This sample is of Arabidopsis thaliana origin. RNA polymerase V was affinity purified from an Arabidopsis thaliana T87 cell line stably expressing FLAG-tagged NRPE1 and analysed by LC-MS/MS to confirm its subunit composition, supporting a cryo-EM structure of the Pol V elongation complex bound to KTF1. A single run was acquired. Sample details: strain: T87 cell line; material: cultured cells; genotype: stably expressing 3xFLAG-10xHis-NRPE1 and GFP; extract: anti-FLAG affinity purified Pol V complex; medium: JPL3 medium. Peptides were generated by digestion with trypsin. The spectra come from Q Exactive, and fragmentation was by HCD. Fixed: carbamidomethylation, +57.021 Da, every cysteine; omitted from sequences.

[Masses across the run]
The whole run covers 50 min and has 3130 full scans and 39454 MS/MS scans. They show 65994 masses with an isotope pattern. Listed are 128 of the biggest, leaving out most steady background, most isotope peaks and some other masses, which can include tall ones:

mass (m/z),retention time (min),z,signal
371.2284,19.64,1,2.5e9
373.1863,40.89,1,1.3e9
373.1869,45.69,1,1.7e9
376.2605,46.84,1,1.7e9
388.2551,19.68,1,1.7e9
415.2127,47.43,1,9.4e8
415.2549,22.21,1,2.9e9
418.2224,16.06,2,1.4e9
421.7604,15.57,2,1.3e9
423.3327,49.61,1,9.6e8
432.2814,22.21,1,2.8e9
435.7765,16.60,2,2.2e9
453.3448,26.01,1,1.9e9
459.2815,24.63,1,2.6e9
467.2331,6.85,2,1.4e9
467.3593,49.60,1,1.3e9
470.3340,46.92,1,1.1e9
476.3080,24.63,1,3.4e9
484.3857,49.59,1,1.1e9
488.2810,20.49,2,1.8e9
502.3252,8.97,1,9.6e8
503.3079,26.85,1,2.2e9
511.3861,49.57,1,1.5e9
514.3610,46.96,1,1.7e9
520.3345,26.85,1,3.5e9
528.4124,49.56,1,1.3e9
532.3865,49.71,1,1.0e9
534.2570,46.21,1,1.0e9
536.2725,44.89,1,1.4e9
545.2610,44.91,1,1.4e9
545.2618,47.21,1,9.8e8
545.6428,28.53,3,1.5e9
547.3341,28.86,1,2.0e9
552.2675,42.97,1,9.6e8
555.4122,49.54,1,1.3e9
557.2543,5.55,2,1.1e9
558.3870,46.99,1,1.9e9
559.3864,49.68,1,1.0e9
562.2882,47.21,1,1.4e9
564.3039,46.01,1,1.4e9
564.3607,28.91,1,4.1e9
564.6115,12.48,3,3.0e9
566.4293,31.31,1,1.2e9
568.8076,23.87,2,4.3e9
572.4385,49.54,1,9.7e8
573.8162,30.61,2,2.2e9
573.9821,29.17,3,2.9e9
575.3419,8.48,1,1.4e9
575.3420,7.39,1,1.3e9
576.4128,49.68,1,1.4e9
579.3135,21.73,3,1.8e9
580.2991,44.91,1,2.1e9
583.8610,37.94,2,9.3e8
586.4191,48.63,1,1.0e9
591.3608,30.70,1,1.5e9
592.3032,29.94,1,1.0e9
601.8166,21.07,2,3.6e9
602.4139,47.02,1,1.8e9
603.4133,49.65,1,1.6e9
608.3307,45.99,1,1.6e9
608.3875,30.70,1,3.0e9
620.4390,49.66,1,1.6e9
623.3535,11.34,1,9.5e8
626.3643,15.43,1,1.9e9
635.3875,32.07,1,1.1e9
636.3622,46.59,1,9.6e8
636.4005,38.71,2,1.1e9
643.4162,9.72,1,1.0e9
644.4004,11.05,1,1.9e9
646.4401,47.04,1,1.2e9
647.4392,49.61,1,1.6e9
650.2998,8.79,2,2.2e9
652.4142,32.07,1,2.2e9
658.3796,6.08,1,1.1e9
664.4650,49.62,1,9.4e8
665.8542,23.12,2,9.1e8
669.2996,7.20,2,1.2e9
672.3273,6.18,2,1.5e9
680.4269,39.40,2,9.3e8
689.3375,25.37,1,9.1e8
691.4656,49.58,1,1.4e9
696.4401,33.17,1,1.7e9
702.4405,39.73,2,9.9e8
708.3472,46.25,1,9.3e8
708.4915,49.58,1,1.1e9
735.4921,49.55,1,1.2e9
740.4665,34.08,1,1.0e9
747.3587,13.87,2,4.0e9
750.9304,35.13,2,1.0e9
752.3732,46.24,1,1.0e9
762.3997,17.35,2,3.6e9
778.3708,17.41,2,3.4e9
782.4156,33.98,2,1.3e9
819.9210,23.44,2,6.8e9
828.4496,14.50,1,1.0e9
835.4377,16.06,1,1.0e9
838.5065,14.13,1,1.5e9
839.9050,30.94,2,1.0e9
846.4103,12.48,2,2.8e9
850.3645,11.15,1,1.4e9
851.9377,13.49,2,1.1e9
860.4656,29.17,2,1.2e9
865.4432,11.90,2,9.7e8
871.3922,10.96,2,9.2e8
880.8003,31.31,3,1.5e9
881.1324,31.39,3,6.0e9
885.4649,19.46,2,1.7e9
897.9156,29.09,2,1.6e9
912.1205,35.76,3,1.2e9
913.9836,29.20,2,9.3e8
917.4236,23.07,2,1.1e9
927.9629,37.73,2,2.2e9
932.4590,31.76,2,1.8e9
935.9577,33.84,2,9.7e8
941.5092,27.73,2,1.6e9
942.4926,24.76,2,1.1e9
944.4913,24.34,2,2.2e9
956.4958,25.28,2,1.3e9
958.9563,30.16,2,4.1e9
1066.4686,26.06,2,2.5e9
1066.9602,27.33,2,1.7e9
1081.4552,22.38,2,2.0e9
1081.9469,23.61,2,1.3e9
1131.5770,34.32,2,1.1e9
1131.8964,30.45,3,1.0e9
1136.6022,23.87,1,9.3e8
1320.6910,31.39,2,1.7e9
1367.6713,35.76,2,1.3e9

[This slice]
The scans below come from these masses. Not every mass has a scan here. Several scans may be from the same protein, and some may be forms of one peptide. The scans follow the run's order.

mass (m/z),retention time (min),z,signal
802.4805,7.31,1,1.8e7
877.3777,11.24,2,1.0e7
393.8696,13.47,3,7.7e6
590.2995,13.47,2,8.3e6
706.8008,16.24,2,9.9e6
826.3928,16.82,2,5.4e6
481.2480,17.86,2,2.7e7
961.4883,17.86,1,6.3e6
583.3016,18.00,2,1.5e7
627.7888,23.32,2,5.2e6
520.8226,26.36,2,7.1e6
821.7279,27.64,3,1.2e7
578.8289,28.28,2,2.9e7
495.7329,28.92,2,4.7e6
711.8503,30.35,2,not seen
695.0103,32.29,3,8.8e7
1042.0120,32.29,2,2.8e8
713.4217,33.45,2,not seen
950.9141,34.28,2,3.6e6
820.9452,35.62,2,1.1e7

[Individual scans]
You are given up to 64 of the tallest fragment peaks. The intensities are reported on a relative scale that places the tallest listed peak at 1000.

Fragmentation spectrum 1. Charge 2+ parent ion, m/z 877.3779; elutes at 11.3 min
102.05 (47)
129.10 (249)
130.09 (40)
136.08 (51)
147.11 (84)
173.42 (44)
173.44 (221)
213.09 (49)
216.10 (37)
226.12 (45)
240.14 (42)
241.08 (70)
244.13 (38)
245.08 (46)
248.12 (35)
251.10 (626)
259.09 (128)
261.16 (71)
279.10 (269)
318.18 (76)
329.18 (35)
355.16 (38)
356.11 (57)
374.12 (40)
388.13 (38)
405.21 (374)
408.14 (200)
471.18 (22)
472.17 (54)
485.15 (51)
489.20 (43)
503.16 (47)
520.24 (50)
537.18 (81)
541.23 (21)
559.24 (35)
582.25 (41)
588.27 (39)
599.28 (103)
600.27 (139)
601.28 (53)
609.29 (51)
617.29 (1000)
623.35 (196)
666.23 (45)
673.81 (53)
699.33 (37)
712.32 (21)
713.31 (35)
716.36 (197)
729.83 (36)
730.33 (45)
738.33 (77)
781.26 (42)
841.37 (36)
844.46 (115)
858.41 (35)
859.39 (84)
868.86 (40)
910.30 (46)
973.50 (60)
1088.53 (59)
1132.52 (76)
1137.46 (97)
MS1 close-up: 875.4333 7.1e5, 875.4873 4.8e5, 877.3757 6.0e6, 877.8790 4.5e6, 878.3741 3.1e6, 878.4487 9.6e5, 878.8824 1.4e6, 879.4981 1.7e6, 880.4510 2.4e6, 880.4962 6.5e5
Candidate: DYEEEDEKVPDSGNK, high
Matched peaks: E immonium at 102.05 | y_1-H2O at 129.10 | y_1-NH3 at 130.09 | Y immonium at 136.08 | y_1 at 147.11 | int. PD at 213.09 | int. EE-H2O at 241.08 | y_2-NH3 at 244.13 | int. ED at 245.08 | a_2 at 251.10 | int. EE at 259.09 | y_2 at 261.16 | b_2 at 279.10 | y_3 at 318.18 | int. EED-H2O at 356.11 | int. EED at 374.12 | int. EEE at 388.13 | y_4 at 405.21 | b_3 at 408.14 | int. PDSGN at 471.18 | int. EEED at 503.16 | y_5 at 520.24 | b_4 at 537.18 | y_6-H2O at 599.28 | y_6-NH3 at 600.27 | y_11^2+ at 609.29 | y_6 at 617.29 | b_5 at 666.23 | y_12^2+ at 673.81 | y_7-NH3 at 699.33 | y_7 at 716.36 | y_13-NH3^2+ at 729.83 | y_13^2+ at 738.33 | b_6 at 781.26 | y_8 at 844.46 | precursor-NH3^2+ at 868.86 | b_7 at 910.30 | y_9 at 973.50 | y_10 at 1088.53 | b_9 at 1137.46

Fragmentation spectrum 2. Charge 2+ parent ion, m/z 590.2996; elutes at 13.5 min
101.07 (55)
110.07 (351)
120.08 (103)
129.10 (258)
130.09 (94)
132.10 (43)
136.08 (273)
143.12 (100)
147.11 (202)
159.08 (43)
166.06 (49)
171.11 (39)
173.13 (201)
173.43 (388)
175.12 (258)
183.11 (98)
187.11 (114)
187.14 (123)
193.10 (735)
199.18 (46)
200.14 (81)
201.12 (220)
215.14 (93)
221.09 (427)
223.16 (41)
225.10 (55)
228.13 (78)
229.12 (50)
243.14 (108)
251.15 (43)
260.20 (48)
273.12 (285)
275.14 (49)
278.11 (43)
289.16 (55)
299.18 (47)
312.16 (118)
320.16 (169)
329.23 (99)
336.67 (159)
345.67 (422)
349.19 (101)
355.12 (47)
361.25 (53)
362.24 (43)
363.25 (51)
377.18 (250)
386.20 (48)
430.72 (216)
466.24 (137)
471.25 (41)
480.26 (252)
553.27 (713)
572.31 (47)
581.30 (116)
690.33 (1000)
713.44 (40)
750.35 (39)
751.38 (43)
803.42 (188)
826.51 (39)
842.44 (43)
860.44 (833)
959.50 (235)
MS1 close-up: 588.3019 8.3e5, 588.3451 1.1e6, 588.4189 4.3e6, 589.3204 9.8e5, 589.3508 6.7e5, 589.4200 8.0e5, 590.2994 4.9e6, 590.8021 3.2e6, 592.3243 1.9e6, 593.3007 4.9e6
Candidate: GYVGIHSSGFR, high
Matched peaks: H immonium at 110.07 | F immonium at 120.08 | Y immonium at 136.08 | int. GI-CO at 143.12 | int. GI at 171.11 | y_1 at 175.12 | a_2 at 193.10 | b_2 at 221.09 | int. IH-CO at 223.16 | int. HS at 225.10 | int. IH at 251.15 | b_3 at 320.16 | y_6-H2O^2+ at 336.67 | y_6^2+ at 345.67 | a_4 at 349.19 | b_4 at 377.18 | y_8^2+ at 430.72 | y_4 at 466.24 | y_9-H2O^2+ at 471.25 | y_9^2+ at 480.26 | y_5 at 553.27 | precursor-H2O^2+ at 581.30 | y_6 at 690.33 | y_7 at 803.42 | y_8 at 860.44 | y_9 at 959.50

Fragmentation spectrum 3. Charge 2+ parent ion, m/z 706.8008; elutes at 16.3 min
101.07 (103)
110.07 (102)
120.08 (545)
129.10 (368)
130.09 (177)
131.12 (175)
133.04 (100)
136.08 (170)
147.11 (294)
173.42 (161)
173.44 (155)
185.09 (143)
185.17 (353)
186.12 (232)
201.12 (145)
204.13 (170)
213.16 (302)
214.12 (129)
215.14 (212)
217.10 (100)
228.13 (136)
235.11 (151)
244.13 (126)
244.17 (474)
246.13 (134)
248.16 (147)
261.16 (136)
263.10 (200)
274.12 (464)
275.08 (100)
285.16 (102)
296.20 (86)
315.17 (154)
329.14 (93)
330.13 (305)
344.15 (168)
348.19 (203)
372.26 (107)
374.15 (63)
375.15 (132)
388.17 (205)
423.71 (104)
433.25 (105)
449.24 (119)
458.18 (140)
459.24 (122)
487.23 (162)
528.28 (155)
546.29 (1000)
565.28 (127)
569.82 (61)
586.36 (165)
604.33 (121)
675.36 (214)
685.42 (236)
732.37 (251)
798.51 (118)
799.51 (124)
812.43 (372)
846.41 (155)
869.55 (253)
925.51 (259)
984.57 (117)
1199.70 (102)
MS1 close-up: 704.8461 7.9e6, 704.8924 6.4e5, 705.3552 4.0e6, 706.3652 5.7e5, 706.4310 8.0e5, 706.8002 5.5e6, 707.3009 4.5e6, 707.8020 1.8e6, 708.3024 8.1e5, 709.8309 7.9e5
Candidate: FDSGNCWPTSGGK, high
Matched peaks: F immonium at 120.08 | y_1-H2O at 129.10 | y_1-NH3 at 130.09 | C(cam) immonium at 133.04 | y_1 at 147.11 | y_2-H2O at 186.12 | y_2 at 204.13 | a_2 at 235.11 | y_3-NH3 at 244.13 | y_3 at 261.16 | b_2 at 263.10 | y_4 at 348.19 | y_5 at 449.24 | y_6-H2O at 528.28 | y_6 at 546.29 | y_7 at 732.37

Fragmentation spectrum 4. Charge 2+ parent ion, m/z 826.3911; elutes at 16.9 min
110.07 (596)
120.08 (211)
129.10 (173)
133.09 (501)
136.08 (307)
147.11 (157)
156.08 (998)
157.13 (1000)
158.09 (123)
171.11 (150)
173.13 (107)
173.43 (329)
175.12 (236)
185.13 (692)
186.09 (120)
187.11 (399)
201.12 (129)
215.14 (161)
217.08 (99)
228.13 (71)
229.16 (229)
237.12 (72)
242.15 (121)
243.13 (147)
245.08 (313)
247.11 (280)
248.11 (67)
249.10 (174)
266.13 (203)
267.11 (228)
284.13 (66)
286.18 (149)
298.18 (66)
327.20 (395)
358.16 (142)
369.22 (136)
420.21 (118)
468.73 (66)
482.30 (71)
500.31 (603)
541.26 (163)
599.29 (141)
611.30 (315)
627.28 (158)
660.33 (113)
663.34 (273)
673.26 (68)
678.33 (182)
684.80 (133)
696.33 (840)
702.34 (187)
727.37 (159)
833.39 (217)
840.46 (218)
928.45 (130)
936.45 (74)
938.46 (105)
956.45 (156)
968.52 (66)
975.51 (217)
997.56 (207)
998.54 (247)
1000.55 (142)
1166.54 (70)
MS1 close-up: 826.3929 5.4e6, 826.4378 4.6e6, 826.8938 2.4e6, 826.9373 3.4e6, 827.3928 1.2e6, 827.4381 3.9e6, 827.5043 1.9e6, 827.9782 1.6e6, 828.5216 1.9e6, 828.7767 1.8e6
Candidate: AIVDSGFEHPSEVQH, high
Matched peaks: H immonium at 110.07 | F immonium at 120.08 | y_1 at 156.08 | a_2 at 157.13 | b_2 at 185.13 | y_2-H2O at 266.13 | y_2-NH3 at 267.11 | y_2 at 284.13 | int. PSEVQ at 541.26 | y_11^2+ at 627.28 | y_6-H2O at 678.33 | y_12^2+ at 684.80 | y_6 at 696.33 | y_7 at 833.39 | a_9 at 928.45 | b_9 at 956.45

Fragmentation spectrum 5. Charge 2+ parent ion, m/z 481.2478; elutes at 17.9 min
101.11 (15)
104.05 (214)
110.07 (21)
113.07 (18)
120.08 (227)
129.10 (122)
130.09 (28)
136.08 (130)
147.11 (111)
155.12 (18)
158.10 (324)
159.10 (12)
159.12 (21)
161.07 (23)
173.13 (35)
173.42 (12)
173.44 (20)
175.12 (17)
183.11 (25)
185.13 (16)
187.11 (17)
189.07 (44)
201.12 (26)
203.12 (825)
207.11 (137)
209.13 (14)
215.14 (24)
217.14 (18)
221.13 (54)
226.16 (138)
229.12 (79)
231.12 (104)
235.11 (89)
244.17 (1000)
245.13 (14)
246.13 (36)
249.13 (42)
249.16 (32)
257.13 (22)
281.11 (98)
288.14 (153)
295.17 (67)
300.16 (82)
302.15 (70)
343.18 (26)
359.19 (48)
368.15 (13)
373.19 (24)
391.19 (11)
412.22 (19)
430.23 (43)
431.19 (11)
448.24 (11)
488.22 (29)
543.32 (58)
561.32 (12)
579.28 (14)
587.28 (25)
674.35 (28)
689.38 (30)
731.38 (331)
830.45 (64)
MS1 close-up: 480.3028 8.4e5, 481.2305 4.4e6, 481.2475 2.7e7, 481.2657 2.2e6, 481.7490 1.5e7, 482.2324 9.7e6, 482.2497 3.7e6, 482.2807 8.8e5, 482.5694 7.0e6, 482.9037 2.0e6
Candidate: MVGMLADPK, high
Matched peaks: K immonium at 101.11 | M immonium at 104.05 | y_1-H2O at 129.10 | y_1-NH3 at 130.09 | y_1 at 147.11 | int. GM-CO at 161.07 | int. LA at 185.13 | int. GM at 189.07 | a_2 at 203.12 | int. ML-CO at 217.14 | y_2-H2O at 226.16 | b_2 at 231.12 | y_2 at 244.17 | int. ML at 245.13 | b_3 at 288.14 | int. LAD at 300.16 | int. GML at 302.15 | y_3 at 359.19 | y_4-H2O at 412.22 | y_4 at 430.23 | y_5 at 543.32 | y_6 at 674.35 | y_7 at 731.38 | y_8 at 830.45

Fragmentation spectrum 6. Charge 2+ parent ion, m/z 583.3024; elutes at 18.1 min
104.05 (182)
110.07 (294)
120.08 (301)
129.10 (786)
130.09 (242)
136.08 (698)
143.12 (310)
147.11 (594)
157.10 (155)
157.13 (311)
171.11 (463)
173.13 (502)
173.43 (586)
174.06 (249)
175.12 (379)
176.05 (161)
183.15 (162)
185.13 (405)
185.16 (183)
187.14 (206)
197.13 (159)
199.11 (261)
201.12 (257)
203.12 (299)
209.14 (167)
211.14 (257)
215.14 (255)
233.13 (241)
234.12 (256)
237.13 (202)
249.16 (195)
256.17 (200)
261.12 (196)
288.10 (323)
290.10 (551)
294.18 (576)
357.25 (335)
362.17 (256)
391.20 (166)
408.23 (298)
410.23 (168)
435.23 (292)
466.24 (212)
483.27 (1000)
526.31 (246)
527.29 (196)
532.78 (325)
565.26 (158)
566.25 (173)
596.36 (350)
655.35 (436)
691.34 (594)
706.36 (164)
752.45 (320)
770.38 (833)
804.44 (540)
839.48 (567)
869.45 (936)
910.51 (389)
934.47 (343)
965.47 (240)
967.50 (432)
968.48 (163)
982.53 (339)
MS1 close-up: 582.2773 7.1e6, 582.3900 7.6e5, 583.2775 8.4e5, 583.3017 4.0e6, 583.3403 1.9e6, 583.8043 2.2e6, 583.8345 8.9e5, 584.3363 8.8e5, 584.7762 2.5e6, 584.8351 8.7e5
Candidate: TPYICSSPIK, high
Matched peaks: y_1-H2O at 129.10 | y_1-NH3 at 130.09 | Y immonium at 136.08 | y_1 at 147.11 | a_2 at 171.11 | b_2 at 199.11 | y_3 at 357.25 | b_3 at 362.17 | y_9^2+ at 532.78 | y_6 at 691.34 | y_7 at 804.44 | y_8 at 967.50
Another precursor seems to contribute: GVVASGVLPPNR [z=2] - b_2 at 157.10 | y_1 at 175.12 | b_3 at 256.17 | y_4 at 483.27 | y_5 at 596.36 | y_7 at 752.45 | y_8 at 839.48 | y_9 at 910.51

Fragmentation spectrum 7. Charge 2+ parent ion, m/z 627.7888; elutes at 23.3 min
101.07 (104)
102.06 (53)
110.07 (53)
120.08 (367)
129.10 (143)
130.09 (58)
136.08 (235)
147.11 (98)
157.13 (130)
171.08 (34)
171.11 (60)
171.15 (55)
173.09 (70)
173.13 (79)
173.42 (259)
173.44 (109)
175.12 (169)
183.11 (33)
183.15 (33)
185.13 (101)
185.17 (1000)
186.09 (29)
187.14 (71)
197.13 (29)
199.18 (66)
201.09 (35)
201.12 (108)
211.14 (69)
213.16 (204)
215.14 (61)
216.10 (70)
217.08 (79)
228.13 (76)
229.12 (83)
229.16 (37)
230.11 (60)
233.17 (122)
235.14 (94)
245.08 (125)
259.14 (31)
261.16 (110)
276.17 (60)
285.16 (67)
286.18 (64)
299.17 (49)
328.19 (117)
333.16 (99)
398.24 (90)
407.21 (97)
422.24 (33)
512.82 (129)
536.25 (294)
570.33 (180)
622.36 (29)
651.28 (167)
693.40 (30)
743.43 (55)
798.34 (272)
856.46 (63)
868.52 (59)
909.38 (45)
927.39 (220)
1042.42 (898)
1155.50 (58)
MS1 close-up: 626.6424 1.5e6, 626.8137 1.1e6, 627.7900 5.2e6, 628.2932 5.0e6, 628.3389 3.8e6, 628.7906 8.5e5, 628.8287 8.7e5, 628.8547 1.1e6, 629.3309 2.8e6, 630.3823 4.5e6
Candidate: VIDEFDEMTR, high
Matched peaks: E immonium at 102.06 | F immonium at 120.08 | y_1 at 175.12 | a_2 at 185.17 | int. ID-CO at 201.12 | b_2 at 213.16 | int. DE-CO at 217.08 | int. ID at 229.12 | int. DE at 245.08 | y_2-NH3 at 259.14 | y_2 at 276.17 | b_3 at 328.19 | y_3 at 407.21 | y_4 at 536.25 | y_5 at 651.28 | y_6 at 798.34 | y_7-H2O at 909.38 | y_7 at 927.39 | y_8 at 1042.42 | y_9 at 1155.50

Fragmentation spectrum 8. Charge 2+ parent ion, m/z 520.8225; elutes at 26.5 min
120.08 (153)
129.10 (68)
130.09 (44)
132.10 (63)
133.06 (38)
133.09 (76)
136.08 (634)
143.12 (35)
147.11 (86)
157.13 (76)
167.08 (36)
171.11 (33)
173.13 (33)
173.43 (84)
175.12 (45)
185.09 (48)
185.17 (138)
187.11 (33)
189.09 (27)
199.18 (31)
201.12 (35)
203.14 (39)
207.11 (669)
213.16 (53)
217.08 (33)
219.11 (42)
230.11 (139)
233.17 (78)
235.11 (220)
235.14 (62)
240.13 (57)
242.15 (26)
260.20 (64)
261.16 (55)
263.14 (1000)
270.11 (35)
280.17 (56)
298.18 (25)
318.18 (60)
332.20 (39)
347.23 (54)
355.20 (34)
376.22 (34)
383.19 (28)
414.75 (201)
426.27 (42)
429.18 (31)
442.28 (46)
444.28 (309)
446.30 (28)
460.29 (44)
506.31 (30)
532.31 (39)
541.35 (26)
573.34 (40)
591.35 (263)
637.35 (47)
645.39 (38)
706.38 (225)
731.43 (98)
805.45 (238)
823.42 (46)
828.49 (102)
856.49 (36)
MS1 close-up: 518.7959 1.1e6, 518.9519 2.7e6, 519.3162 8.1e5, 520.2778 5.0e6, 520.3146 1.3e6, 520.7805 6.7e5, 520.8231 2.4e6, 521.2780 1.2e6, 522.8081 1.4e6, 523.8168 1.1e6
Candidate: LVPGDIVSIK, fairly high
Matched peaks: y_1-H2O at 129.10 | y_1-NH3 at 130.09 | y_1 at 147.11 | a_2 at 185.17 | b_2 at 213.16 | y_2 at 260.20 | y_3 at 347.23 | y_8^2+ at 414.75 | y_4 at 446.30 | y_7 at 731.43 | y_8 at 828.49

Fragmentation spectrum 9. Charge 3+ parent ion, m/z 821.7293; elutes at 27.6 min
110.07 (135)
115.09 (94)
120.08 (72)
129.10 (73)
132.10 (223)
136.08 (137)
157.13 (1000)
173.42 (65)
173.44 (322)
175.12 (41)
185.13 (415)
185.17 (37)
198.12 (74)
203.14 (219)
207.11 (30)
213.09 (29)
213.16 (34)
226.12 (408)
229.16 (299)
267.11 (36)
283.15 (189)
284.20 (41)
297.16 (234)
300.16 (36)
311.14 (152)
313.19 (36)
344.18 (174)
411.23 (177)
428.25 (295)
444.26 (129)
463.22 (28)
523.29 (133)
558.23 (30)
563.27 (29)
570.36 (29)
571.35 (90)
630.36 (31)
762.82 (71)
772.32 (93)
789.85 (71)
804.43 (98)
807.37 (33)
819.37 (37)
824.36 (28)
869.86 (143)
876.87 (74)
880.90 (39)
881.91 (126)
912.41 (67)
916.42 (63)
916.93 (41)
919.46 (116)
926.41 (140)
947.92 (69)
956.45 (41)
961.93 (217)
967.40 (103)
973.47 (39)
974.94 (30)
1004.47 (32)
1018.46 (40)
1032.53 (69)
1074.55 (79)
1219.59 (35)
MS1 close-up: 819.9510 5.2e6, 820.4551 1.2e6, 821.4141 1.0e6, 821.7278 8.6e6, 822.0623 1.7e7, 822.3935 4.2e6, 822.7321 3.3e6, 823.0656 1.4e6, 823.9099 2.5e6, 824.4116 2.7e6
Candidate: AIVDSGFEHPSEVQHECIPQAI, fairly high
Matched peaks: H immonium at 110.07 | F immonium at 120.08 | y_1 at 132.10 | a_2 at 157.13 | b_2 at 185.13 | y_2 at 203.14 | b_3 at 284.20 | int. PQA at 297.16 | y_3-H2O at 313.19 | y_4-NH3 at 411.23 | y_4 at 428.25 | b_16^2+ at 881.91 | b_9 at 956.45 | b_17^2+ at 961.93 | b_18^2+ at 1018.46

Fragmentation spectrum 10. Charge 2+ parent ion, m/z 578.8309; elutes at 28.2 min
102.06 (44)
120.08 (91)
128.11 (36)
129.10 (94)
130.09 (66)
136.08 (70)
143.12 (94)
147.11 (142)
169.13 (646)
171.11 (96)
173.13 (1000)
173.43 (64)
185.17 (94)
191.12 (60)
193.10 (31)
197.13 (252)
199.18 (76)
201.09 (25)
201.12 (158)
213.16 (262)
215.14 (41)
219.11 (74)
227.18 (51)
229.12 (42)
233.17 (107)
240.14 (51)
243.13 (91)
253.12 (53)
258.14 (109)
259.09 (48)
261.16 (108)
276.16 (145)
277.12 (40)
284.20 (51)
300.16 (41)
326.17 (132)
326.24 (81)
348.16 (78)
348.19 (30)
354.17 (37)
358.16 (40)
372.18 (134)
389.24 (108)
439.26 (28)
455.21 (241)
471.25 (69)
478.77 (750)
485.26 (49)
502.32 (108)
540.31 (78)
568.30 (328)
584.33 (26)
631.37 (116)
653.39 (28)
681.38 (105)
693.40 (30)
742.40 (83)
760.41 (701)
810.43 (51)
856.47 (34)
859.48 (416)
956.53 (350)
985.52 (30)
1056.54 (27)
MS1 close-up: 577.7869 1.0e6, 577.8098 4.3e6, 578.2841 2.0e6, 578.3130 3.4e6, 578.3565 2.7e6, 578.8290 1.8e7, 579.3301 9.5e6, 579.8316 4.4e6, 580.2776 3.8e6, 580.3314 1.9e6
Candidate: SIPVEELIEK, high
Matched peaks: E immonium at 102.06 | y_1-H2O at 129.10 | y_1-NH3 at 130.09 | y_1 at 147.11 | int. PV-CO at 169.13 | a_2 at 173.13 | int. PV at 197.13 | int. LI-CO at 199.18 | b_2 at 201.12 | int. EL-CO at 215.14 | int. LI at 227.18 | int. VE at 229.12 | int. EL at 243.13 | y_2-H2O at 258.14 | int. EE at 259.09 | y_2 at 276.16 | int. PVE at 326.17 | int. EEL-H2O at 354.17 | int. VEE at 358.16 | int. EEL at 372.18 | y_3 at 389.24 | int. IPVE at 439.26 | int. PVEE at 455.21 | int. VEEL at 471.25 | y_8^2+ at 478.77 | int. EELI at 485.26 | y_4 at 502.32 | int. PVEEL at 568.30 | y_5 at 631.37 | int. PVEELI at 681.38 | y_6-H2O at 742.40 | y_6 at 760.41 | y_7 at 859.48 | y_8 at 956.53

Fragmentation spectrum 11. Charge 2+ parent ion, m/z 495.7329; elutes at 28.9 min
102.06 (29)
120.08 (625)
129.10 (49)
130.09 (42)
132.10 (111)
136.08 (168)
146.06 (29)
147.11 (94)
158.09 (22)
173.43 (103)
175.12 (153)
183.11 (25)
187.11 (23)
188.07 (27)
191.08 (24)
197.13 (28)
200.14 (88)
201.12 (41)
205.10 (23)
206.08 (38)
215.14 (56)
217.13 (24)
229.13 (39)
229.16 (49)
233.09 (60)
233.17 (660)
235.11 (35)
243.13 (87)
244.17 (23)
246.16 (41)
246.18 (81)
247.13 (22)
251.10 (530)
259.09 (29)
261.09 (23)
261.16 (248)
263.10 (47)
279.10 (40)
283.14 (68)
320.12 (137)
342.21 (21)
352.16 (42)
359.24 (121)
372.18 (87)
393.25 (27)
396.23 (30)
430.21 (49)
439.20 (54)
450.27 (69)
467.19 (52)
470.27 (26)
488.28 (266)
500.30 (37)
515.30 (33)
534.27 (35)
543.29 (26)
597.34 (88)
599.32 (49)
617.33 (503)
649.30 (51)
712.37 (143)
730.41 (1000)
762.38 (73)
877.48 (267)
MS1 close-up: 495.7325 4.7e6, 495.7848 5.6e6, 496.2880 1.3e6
Candidate: DYDFGFVK, high
Matched peaks: F immonium at 120.08 | y_1-H2O at 129.10 | y_1-NH3 at 130.09 | Y immonium at 136.08 | y_1 at 147.11 | y_2-NH3 at 229.16 | y_2 at 246.18 | a_2 at 251.10 | b_2-H2O at 261.09 | b_2 at 279.10 | int. DFG at 320.12 | int. FGF at 352.16 | y_3 at 393.25 | y_4 at 450.27 | int. DFGF at 467.19 | y_5 at 597.34 | y_6 at 712.37

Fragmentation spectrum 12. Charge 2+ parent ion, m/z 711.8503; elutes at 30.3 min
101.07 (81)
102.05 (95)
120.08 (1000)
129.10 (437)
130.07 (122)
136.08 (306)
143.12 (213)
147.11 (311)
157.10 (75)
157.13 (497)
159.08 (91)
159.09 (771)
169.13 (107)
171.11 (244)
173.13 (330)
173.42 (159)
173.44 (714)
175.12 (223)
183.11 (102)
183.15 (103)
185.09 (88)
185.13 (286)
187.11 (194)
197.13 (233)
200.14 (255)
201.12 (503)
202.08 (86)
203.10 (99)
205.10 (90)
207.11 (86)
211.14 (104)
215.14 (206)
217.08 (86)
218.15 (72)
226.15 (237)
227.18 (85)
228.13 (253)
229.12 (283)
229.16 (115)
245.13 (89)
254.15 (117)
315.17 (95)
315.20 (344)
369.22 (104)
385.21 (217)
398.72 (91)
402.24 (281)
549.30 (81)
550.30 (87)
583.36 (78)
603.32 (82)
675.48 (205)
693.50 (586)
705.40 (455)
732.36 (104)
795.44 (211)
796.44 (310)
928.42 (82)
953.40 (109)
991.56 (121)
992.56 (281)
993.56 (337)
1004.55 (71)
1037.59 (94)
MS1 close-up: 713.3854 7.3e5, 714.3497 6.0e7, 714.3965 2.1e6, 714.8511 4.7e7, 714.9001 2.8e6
Candidate: TSDDWIGVFSPAK, high
Matched peaks: F immonium at 120.08 | y_1-H2O at 129.10 | y_1 at 147.11 | W immonium at 159.09 | y_2-H2O at 200.14 | y_2-NH3 at 201.12 | y_2 at 218.15 | y_3 at 315.20 | y_4-NH3 at 385.21 | y_4 at 402.24 | y_5 at 549.30 | y_7 at 705.40 | y_9 at 1004.55

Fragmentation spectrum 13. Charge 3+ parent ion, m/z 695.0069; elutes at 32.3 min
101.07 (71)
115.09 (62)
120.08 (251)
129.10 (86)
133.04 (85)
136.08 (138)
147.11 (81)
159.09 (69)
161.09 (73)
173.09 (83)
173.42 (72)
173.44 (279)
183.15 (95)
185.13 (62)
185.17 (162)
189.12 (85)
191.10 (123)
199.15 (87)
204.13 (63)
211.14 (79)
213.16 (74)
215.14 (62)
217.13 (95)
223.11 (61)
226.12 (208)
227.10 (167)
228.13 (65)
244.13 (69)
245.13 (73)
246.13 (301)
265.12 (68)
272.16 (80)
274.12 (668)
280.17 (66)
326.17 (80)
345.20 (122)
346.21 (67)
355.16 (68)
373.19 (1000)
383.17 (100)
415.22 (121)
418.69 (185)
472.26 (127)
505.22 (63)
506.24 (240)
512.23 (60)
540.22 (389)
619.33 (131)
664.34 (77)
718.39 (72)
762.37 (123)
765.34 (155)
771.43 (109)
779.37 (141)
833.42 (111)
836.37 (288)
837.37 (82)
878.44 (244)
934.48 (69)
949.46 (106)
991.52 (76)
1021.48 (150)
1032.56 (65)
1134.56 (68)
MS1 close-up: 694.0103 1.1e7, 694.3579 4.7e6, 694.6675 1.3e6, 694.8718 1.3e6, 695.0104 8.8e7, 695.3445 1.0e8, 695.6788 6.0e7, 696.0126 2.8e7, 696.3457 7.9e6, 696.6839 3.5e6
Candidate: HECIPQAILGMDVICQAK, fairly high
Matched peaks: Q immonium at 101.07 | y_1-H2O at 129.10 | C(cam) immonium at 133.04 | y_1 at 147.11 | y_3 at 346.21 | int. VIC at 373.19 | b_6^2+ at 383.17 | b_7^2+ at 418.69 | y_4 at 506.24 | a_4 at 512.23 | b_4 at 540.22 | y_5 at 619.33 | y_6 at 718.39 | b_6 at 765.34 | y_7 at 833.42 | b_7 at 836.37 | b_8 at 949.46 | y_9 at 1021.48 | y_10 at 1134.56

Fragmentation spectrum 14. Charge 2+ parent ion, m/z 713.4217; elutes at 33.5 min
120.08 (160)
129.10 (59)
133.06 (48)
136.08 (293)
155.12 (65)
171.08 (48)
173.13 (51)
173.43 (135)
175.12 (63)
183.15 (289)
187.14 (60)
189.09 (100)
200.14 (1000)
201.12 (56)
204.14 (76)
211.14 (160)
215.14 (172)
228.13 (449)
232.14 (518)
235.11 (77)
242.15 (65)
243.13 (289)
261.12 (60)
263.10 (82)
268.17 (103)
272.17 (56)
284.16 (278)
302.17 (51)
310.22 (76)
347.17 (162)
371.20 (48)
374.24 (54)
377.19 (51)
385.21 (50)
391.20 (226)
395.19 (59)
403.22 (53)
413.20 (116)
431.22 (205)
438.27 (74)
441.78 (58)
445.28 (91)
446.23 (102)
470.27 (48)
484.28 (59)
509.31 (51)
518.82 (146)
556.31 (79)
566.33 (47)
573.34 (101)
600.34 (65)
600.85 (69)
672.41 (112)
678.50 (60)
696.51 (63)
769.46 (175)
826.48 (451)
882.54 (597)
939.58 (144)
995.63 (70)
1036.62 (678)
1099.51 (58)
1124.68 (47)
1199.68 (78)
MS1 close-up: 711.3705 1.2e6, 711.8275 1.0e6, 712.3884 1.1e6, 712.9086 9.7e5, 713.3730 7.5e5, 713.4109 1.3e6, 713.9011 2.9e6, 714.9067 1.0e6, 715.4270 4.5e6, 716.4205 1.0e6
Candidate: STIELPLVQAGLGK, high
Matched peaks: y_1-H2O at 129.10 | b_2-H2O at 171.08 | b_2 at 189.09 | y_2 at 204.14 | int. GLG at 228.13 | int. AGL at 242.15 | b_3-H2O at 284.16 | b_3 at 302.17 | int. PLV at 310.22 | y_4 at 374.24 | a_4 at 403.22 | b_4-H2O at 413.20 | b_4 at 431.22 | int. PLVQ at 438.27 | y_9^2+ at 441.78 | y_5 at 445.28 | int. PLVQA at 509.31 | y_6-NH3 at 556.31 | int. PLVQAG at 566.33 | y_6 at 573.34 | y_7 at 672.41 | y_9 at 882.54 | y_10 at 995.63 | y_11 at 1124.68

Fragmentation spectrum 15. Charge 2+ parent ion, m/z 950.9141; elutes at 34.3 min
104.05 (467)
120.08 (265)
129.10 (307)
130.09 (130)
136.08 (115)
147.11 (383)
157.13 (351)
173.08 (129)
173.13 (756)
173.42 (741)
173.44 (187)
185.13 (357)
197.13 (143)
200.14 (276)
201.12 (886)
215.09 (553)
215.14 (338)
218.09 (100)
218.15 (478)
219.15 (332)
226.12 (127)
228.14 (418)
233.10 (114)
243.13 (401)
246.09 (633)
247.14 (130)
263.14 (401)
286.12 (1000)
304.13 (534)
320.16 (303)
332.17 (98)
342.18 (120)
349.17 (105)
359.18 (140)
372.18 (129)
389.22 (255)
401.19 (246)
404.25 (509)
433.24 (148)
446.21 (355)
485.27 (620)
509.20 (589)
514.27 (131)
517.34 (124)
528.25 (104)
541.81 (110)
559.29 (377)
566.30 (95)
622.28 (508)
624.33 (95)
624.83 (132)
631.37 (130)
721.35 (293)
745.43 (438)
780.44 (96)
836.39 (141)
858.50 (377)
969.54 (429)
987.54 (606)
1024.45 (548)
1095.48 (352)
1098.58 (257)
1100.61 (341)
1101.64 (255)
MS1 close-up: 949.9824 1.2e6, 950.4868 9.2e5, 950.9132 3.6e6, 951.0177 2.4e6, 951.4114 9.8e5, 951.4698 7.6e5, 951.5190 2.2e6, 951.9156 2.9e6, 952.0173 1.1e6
Candidate: MTAIEEMAGMDVLCSDK, high
Matched peaks: M immonium at 104.05 | y_1-H2O at 129.10 | y_1-NH3 at 130.09 | y_1 at 147.11 | b_2-H2O at 215.09 | b_2 at 233.10 | b_3-H2O at 286.12 | b_3 at 304.13 | y_3 at 349.17 | int. IEE at 372.18 | y_4 at 509.20 | b_5-H2O at 528.25 | y_5 at 622.28 | y_6 at 721.35 | y_7 at 836.39 | y_9 at 1024.45 | y_10 at 1095.48

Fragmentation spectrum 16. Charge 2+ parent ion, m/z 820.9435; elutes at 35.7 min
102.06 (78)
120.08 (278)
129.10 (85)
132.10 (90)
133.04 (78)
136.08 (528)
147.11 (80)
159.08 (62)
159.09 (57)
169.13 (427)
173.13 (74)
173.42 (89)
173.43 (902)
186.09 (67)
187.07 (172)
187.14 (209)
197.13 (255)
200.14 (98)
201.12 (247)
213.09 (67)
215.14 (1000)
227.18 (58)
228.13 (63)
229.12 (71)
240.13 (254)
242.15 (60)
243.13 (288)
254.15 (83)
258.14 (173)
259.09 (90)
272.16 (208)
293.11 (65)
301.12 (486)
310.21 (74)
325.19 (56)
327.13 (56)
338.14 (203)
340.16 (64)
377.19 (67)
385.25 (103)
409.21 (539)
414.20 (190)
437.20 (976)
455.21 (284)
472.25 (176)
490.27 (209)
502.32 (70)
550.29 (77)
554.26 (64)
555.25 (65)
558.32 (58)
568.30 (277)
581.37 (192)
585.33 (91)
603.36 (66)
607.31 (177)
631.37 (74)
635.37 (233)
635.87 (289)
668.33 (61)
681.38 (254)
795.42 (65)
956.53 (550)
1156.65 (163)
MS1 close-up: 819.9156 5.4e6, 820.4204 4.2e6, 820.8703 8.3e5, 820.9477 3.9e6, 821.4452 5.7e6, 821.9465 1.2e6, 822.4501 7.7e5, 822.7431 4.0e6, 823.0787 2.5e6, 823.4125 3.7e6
Compared with scan 10, this peptide measures about 484.23 Da heavier. The peaks in common include that scan's y_1, y_4, y_5 and y_8.
Candidate: DANLASIPVEELIEK, high
Matched peaks: E immonium at 102.06 | y_1-H2O at 129.10 | y_1 at 147.11 | a_2 at 159.08 | b_2 at 187.07 | y_2-H2O at 258.14 | b_3 at 301.12 | b_4 at 414.20 | y_4 at 502.32 | b_6-H2O at 554.26 | y_5 at 631.37 | b_7-NH3 at 668.33 | y_8 at 956.53 | y_10 at 1156.65

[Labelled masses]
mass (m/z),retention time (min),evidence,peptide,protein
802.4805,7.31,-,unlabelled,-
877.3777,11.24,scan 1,DYEEEDEKVPDSGNK,RH56
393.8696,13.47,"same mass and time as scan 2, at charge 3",GYVGIHSSGFR,RH56
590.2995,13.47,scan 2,GYVGIHSSGFR,RH56
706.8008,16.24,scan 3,FDSGNCWPTSGGK,PAP24
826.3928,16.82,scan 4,AIVDSGFEHPSEVQH,RH56
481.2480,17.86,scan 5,MVGMLADPK,AHA2 (or a close relative)
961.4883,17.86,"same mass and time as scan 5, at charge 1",MVGMLADPK,AHA2 (or a close relative)
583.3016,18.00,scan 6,TPYICSSPIK,PAP24
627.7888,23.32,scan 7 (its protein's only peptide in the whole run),VIDEFDEMTR,JAR1 (rests on one peptide)
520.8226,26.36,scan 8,LVPGDIVSIK,AHA2 (or a close relative)
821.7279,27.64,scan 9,AIVDSGFEHPSEVQHECIPQAI,RH56
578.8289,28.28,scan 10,SIPVEELIEK,AHA2 (or a close relative)
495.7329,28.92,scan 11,DYDFGFVK,PAP24
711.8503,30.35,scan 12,TSDDWIGVFSPAK,PAP24
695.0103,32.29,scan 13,HECIPQAILGMDVICQAK,RH56
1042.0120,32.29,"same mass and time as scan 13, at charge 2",HECIPQAILGMDVICQAK,RH56
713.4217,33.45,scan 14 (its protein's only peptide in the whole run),STIELPLVQAGLGK,Diphthine--ammonia ligase (F4J3Q1) (rests on one peptide)
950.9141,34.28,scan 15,MTAIEEMAGMDVLCSDK,AHA2 (or a close relative)
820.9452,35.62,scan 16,DANLASIPVEELIEK,AHA2

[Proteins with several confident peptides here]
- Scans 1, 2, 4, 9 and 13: 5 peptides of DEAD-box ATP-dependent RNA helicase 56 (RH56, Q9LFN6). These scans cover residues 16-30, 39-49 and 60-91 of its 427 residues.
- Scans 3, 6, 11 and 12: 4 peptides of Probable inactive purple acid phosphatase 24 (PAP24, Q8H1R2). These scans cover residues 77-102, 105-114 and 559-566 of its 615 residues.
- Scans 5, 8, 10, 15 and 16: 5 peptides of ATPase 2, plasma membrane-type (AHA2, P19456). These scans cover residues 148-157, 314-330, 378-386 and 543-557 of its 948 residues. 4 of the peptides could also come from a close relative.